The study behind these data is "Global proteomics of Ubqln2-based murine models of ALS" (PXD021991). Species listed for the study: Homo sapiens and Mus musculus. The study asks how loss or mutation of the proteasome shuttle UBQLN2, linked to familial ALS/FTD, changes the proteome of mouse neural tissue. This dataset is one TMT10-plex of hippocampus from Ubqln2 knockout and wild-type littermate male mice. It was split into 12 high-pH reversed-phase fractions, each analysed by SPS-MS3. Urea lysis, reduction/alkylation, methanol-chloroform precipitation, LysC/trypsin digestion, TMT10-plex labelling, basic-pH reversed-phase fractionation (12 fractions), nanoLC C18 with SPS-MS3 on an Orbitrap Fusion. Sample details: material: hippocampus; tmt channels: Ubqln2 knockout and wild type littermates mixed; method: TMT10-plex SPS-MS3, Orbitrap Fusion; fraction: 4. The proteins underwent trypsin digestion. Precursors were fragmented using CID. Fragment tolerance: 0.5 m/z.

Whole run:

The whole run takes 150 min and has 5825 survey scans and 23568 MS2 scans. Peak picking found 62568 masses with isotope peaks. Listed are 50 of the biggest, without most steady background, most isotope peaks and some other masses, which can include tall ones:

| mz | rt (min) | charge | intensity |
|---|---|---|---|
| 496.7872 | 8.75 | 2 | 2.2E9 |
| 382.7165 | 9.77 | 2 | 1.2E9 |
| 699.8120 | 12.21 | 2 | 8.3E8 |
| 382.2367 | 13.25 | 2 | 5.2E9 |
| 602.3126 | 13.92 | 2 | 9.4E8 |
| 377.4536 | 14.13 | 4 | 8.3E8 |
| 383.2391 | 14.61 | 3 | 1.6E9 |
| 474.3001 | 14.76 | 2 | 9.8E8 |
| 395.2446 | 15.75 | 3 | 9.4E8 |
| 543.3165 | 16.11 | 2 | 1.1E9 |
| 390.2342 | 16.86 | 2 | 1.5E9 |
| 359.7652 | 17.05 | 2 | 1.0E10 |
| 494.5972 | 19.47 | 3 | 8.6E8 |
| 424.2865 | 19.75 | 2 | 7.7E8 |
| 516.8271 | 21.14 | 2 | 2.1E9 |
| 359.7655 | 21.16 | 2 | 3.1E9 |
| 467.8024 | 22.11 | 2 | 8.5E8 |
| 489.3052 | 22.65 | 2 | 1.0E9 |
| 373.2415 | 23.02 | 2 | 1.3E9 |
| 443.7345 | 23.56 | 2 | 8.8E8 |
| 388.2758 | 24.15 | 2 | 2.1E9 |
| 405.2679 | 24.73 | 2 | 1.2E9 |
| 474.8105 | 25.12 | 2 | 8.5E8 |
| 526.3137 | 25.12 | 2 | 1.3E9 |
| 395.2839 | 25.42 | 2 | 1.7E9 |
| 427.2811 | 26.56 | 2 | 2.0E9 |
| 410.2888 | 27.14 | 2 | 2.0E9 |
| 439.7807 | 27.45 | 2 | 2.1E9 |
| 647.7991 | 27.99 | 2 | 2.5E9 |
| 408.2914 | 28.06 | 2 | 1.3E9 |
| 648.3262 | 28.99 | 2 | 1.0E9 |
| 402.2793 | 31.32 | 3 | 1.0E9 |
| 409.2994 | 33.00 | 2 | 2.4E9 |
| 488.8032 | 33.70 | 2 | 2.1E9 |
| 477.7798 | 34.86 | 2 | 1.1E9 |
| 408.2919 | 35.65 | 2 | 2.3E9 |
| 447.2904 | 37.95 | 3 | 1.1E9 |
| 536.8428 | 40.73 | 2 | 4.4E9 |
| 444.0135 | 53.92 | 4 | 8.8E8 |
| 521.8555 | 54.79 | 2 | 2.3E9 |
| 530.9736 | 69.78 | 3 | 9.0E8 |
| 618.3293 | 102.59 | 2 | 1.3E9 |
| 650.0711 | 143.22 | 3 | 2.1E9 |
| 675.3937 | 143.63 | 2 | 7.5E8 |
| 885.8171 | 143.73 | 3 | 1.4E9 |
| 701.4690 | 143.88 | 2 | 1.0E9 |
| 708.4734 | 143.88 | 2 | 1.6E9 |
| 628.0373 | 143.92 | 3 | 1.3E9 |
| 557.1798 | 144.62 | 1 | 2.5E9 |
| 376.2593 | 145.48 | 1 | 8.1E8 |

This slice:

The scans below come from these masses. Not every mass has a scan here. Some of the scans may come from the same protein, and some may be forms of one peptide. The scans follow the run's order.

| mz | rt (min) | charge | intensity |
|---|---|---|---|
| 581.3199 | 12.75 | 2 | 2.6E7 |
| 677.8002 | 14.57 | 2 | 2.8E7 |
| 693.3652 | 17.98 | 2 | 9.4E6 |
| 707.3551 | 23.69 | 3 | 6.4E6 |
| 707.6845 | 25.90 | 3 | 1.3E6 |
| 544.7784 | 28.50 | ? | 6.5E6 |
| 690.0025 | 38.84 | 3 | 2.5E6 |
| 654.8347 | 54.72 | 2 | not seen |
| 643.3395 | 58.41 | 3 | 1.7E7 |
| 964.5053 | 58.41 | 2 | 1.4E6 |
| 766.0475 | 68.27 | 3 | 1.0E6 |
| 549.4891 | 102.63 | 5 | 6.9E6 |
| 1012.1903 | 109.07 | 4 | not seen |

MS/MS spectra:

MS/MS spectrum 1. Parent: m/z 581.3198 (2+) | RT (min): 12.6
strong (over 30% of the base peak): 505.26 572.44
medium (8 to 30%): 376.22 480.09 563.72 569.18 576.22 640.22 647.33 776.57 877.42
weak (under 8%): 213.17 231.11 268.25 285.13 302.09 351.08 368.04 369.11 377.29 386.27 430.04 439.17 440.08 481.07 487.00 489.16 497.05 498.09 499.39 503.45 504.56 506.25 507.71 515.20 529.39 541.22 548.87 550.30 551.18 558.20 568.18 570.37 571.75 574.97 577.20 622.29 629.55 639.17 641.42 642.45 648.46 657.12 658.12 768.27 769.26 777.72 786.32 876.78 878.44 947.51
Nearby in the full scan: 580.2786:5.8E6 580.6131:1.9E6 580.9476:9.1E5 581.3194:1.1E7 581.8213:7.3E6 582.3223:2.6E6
Matches:
* QGVTEAAEK(+229.16) [99%]
Interpreted peaks: 285.13: b3 | 369.11: b4-NH3 | 376.22: y1 | 377.29: y1 iso1 | 386.27: b4 | 439.17: y6^2 | 498.09: b5-NH3 | 505.26: y2 | 506.25: y2 iso1 | 515.20: b5 | 569.18: b6-NH3 | 570.37: b6-NH3 iso1 | 572.44: precursor-H2O^2 | 576.22: y3 | 577.20: y3 iso1 | 639.17: b7-H2O | 640.22: b7-NH3 | 647.33: y4 | 648.46: y4 iso1 | 769.26: b8-NH3 | 776.57: y5 | 777.72: y5 iso1 | 786.32: b8 | 877.42: y6 | 878.44: y6 iso1

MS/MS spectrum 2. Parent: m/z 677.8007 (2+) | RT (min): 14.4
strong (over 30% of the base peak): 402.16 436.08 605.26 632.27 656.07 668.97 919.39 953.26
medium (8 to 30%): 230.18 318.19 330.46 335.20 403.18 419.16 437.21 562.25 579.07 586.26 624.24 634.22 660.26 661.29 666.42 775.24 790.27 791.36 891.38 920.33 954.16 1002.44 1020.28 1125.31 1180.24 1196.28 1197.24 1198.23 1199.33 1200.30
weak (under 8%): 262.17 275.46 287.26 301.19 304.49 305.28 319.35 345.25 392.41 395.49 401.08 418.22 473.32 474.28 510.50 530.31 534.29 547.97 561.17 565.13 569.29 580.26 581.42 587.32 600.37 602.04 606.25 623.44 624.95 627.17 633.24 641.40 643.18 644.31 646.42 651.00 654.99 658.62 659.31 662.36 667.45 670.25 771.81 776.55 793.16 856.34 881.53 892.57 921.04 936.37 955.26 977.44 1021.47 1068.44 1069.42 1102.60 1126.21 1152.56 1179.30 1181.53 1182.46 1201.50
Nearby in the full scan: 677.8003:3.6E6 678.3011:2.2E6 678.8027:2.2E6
Matches:
* (+229.16)-GDC(+57.02)DLETC(+57.02)R [99%]
Interpreted peaks: 287.26: b1 | 335.20: y2 | 402.16: b2 | 403.18: b2 iso1 | 419.16: y3-NH3 | 436.08: y3 | 437.21: y3 iso1 | 534.29: a3 | 562.25: b3 | 565.13: y4 | 659.31: b4-H2O | 660.26: y5-H2O | 668.97: precursor-H2O^2 | 775.24: y6-H2O | 790.27: b5 | 791.36: b5 iso1 | 919.39: b6 | 920.33: b6 iso1 | 953.26: y7 | 954.16: y7 iso1 | 1002.44: b7-H2O | 1020.28: b7 | 1021.47: b7 iso1 | 1068.44: y8 | 1069.42: y8 iso1 | 1180.24: b8

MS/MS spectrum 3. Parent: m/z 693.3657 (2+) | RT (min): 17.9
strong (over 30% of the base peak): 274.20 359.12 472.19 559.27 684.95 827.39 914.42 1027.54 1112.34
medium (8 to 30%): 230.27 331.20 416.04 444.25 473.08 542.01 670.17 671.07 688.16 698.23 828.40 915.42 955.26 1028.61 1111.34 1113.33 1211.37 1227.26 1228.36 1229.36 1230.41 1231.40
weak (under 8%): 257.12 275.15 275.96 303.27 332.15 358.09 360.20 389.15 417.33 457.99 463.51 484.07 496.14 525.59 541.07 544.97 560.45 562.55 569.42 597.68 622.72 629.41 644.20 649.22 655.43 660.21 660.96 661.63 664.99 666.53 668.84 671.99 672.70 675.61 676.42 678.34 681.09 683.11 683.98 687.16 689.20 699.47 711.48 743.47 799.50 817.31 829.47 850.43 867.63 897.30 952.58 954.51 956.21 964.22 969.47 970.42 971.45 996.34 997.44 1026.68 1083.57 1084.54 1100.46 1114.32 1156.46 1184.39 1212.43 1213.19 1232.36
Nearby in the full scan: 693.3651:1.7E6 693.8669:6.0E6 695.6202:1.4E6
Matches:
* (+229.16)-ELPEEQQQR [99%]
Interpreted peaks: 303.27: y2 | 331.20: a1 | 359.12: b1 | 360.20: b1 iso1 | 444.25: a2 | 472.19: b2 | 473.08: b2 iso1 | 559.27: y4 | 560.45: y4 iso1 | 670.17: y5-H2O or a4 | 688.16: y5 | 689.20: y5 iso1 | 698.23: b4 | 817.31: y6 | 827.39: b5 | 828.40: b5 iso1 | 897.30: y7-NH3 | 914.42: y7 | 915.42: y7 iso1 | 955.26: b6 | 956.21: b6 iso1 | 1027.54: y8 | 1028.61: y8 iso1 | 1083.57: b7 | 1211.37: b8 | 1212.43: b8 iso1

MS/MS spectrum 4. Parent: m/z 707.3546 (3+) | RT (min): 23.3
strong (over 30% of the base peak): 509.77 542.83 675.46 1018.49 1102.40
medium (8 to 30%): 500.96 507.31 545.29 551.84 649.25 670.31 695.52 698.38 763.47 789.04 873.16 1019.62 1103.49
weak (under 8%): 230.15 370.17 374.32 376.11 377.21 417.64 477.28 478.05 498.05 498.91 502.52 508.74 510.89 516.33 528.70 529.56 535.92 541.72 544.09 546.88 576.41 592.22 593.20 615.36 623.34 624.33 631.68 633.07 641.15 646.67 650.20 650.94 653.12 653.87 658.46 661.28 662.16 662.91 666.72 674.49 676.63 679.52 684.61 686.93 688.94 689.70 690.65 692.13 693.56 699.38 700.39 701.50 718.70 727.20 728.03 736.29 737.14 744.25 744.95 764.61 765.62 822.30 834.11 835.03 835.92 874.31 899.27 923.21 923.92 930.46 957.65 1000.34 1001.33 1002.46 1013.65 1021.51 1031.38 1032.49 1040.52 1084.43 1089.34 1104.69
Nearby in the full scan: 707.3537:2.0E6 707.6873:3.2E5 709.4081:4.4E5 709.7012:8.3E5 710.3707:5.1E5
Matches:
* (+229.16)-QEAGEEGTAPSANGDTK(+229.16) [99%]
Interpreted peaks: 376.11: y1 | 477.28: y2 | 500.96: y8-H2O^2 or y8-NH3^2 | 507.31: b8-H2O^2 | 509.77: y8^2 | 516.33: b8^2 | 542.83: b9-H2O^2 | 545.29: y9^2 | 551.84: b9^2 | 592.22: y3 | 624.33: y11^2 | 649.25: y4 | 650.20: y4 iso1 | 670.31: b12-H2O^2 | 688.94: y12^2 | 736.29: b13^2 | 744.25: b5 | 763.47: y5 | 764.61: y5 iso1 | 873.16: b6 or b16^2 | 1018.49: y8 | 1019.62: y8 iso1 | 1031.38: b8 | 1032.49: b8 iso1 | 1084.43: b9-H2O | 1102.40: b9 | 1103.49: b9 iso1

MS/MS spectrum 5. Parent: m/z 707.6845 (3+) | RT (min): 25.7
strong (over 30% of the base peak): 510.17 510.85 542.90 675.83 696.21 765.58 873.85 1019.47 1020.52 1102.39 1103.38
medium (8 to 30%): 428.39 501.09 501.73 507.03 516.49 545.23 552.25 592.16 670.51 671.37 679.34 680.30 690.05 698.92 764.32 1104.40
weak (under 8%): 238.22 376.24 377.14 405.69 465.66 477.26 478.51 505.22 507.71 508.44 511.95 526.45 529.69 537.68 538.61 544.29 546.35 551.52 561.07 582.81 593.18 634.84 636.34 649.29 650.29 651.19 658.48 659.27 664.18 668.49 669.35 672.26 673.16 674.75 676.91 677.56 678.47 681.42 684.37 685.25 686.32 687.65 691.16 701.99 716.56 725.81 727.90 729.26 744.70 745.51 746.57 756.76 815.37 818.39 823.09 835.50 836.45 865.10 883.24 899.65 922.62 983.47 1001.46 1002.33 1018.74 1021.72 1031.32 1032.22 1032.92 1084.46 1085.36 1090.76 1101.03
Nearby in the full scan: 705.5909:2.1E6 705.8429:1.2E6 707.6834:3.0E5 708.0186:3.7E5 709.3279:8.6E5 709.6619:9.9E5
Compared with scan 4, the neutral mass is about 0.99 Da heavier. The peaks in common include scan 4's b8^2, b9, b9^2, y1, y2, y3, y4 and y8^2.
Matches:
* (+229.16)-QEAGEEGTAPSAN(+0.98)GDTK(+229.16) [95%]
Interpreted peaks: 376.24: y1 | 377.14: y1 iso1 | 477.26: y2 | 501.73: y8-NH3^2 or y8-H2O^2 | 507.03: b8-H2O^2 | 510.17: y8^2 | 516.49: b8^2 | 542.90: b9-H2O^2 | 552.25: b9^2 | 592.16: y3 | 593.18: y3 iso1 | 649.29: y4 | 650.29: y4 iso1 | 670.51: b12-H2O^2 | 679.34: b12^2 | 764.32: y5 | 765.58: b14^2 | 835.50: y6 | 836.45: y6 iso1 | 873.85: b16^2 | 1019.47: y8 | 1031.32: b8 | 1032.22: b8 iso1 | 1102.39: b9 | 1103.38: b9 iso1

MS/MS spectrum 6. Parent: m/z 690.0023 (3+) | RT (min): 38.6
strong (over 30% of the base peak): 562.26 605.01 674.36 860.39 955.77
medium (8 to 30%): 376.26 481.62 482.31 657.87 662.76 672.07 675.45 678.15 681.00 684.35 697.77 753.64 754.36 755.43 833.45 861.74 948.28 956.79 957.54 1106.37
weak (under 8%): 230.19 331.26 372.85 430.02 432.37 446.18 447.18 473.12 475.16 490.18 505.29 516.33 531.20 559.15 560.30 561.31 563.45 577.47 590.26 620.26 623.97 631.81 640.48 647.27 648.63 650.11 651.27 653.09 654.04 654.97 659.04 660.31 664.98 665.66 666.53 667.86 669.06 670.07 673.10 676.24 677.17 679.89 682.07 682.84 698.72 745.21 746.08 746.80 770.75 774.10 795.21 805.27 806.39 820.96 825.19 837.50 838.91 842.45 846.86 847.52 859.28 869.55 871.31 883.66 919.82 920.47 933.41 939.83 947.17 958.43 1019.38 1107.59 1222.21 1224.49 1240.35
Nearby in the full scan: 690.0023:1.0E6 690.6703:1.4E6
Matches:
* (+229.16)-TVEDADMDREDGEK(+229.16) [99%]
Interpreted peaks: 331.26: b1 | 376.26: y1 | 481.62: y6^2 | 505.29: y2 | 562.26: y3 | 563.45: y3 iso1 | 605.01: y8^2 | 631.81: b9^2 | 660.31: y4-NH3 | 662.76: y9^2 | 674.36: b4 | 675.45: b4 iso1 | 684.35: precursor-H2O^3 | 697.77: y10^2 | 753.64: b11^2 | 846.86: b13^2 | 860.39: b6 | 1106.37: b8

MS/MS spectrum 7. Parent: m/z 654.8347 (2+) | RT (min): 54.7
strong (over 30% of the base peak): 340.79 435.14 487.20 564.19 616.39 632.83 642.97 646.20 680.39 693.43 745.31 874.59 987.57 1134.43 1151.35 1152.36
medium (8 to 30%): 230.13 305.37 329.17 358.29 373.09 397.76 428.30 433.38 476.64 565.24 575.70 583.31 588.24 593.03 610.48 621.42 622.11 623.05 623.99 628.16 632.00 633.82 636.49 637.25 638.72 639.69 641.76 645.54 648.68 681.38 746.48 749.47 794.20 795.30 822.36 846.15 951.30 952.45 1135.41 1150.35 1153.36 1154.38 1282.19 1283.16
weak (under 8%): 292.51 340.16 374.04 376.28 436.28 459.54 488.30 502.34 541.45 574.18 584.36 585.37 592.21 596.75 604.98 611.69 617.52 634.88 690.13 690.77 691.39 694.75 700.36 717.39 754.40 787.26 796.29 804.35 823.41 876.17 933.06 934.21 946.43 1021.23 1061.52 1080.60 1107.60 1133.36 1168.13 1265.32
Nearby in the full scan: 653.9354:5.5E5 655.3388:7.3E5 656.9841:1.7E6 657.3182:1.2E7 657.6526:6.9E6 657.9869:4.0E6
Matches:
* (+229.16)-QEEEELFR [99%]
Interpreted peaks: 358.29: b1 | 435.14: y3 | 436.28: y3 iso1 | 487.20: b2 | 488.30: b2 iso1 | 564.19: y4 | 565.24: y4 iso1 | 588.24: a3 | 616.39: b3 | 617.52: b3 iso1 | 646.20: precursor-H2O^2 | 693.43: y5 | 717.39: a4 | 745.31: b4 | 746.48: b4 iso1 | 804.35: y6-H2O | 822.36: y6 | 823.41: y6 iso1 | 874.59: b5 | 951.30: y7 | 987.57: b6 | 1134.43: b7 | 1135.41: b7 iso1

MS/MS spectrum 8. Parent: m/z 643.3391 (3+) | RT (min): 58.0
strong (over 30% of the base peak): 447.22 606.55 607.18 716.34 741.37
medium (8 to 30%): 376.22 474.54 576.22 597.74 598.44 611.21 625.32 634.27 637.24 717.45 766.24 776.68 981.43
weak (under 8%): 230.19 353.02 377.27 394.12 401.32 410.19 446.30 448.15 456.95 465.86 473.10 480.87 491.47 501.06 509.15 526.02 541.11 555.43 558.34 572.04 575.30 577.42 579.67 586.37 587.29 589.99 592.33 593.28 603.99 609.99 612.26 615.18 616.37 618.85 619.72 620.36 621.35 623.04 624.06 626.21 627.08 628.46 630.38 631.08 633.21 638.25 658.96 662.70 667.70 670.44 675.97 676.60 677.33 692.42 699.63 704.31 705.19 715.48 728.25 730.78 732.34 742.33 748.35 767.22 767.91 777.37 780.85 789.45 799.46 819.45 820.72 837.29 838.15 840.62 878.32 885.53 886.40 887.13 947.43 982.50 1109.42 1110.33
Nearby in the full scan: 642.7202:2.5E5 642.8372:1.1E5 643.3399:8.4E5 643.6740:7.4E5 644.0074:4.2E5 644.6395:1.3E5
Matches:
* (+229.16)-EDLEPPAQDQEAK(+229.16) [99%]
Interpreted peaks: 376.22: y1 | 377.27: y1 iso1 | 447.22: y2 | 448.15: y2 iso1 | 474.54: y6^2 | 576.22: y3 | 597.74: y9-H2O^2 | 607.18: y9^2 | 637.24: precursor-H2O^3 | 704.31: y4 | 716.34: b4 | 717.45: b4 iso1 | 741.37: b11^2 | 776.68: b12^2 or y12-H2O^2 | 819.45: y5 | 947.43: y6 | 981.43: b7 | 982.50: b7 iso1 | 1109.42: b8 | 1110.33: b8 iso1

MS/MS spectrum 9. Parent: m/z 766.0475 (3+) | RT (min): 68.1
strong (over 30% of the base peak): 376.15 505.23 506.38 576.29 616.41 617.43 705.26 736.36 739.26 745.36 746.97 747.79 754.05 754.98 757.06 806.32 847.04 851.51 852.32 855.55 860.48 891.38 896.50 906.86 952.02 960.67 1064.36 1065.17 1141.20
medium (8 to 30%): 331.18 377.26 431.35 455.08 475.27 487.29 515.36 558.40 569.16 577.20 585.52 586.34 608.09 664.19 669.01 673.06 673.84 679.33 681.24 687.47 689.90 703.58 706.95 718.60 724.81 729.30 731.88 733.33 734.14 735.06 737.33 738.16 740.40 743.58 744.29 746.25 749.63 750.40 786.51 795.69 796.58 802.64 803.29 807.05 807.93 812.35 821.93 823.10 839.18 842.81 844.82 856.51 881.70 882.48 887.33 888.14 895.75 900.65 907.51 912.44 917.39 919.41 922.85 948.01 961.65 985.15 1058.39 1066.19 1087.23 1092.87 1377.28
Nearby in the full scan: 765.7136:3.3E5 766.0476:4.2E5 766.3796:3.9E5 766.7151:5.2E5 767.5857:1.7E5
Matches: no peptide assigned

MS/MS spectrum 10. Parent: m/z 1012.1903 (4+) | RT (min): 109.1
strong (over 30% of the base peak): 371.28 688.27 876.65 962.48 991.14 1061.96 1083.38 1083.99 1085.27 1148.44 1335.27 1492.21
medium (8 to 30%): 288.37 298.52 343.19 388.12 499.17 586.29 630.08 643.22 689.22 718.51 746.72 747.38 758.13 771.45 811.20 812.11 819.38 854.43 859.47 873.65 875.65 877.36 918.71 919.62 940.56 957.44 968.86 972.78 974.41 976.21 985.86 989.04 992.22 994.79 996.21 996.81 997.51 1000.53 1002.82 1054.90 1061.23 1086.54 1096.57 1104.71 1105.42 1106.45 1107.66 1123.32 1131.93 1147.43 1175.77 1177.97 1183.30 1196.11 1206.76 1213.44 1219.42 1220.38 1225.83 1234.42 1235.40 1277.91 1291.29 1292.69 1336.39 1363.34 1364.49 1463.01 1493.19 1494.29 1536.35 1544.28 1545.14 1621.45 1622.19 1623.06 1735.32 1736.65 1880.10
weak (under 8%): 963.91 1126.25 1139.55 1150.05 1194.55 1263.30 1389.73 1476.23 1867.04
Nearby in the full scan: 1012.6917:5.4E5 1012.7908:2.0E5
Matches:
* (+229.16)-IQQFDDEEEEEEEGQGSAESDGEYGAWQGSQPVR selected as M+1 [90%]
Interpreted peaks: 343.19: b1 | 371.28: y3 | 499.17: y4 | 586.29: y5 | 643.22: y6 | 771.45: y7 | 918.71: y17^2 | 957.44: y8 | 962.48: y18^2 | 976.21: b6 | 991.14: y19^2 | 1054.90: y20^2 | 1083.38: y21^2 | 1085.27: y10 | 1104.71: b17^2 | 1105.42: b7 | 1148.44: y22^2 | 1196.11: b19-H2O^2 | 1234.42: b8 | 1235.40: b8 iso1 | 1363.34: b9 | 1364.49: b9 iso1 | 1621.45: b11

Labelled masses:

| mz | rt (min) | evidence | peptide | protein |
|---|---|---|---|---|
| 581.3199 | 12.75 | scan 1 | QGVTEAAEK(+229.16) | Sncg (or a close relative) |
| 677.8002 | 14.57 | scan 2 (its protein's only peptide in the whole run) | (+229.16)-GDC(+57.02)DLETC(+57.02)R | Dgki (rests on one peptide) |
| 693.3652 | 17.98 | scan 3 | (+229.16)-ELPEEQQQR | Ppp6r1 |
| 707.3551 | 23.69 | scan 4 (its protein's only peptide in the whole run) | (+229.16)-QEAGEEGTAPSANGDTK(+229.16) | Hmgn3 (rests on one peptide) |
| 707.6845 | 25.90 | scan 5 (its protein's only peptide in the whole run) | (+229.16)-QEAGEEGTAPSAN(+0.98)GDTK(+229.16) | Hmgn3 (rests on one peptide) |
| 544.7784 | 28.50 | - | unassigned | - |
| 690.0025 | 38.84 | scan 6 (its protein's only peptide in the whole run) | (+229.16)-TVEDADMDREDGEK(+229.16) | Anapc5 (rests on one peptide) |
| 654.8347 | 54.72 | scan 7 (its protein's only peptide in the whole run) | (+229.16)-QEEEELFR | Gigyf1 (rests on one peptide) |
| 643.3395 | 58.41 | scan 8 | (+229.16)-EDLEPPAQDQEAK(+229.16) | Sncg |
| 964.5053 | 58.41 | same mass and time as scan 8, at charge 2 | (+229.16)-EDLEPPAQDQEAK(+229.16) | Sncg |
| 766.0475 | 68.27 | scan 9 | unassigned | - |
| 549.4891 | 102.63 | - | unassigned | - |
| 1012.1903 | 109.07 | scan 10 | (+229.16)-IQQFDDEEEEEEEGQGSAESDGEYGAWQGSQPVR selected as M+1 | Ppp6r1 |

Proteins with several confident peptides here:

- Scans 1 and 8: 2 peptides of Gamma-synuclein (Sncg, Q9Z0F7). These scans cover residues 24-32 and 98-110 of its 123 residues. 1 of the peptides could also come from a close relative.
- Scans 3 and 10: 2 peptides of Serine/threonine-protein phosphatase 6 regulatory subunit 1 (Ppp6r1, Q7TSI3). These scans cover residues 493-501 and 617-650 of its 856 residues.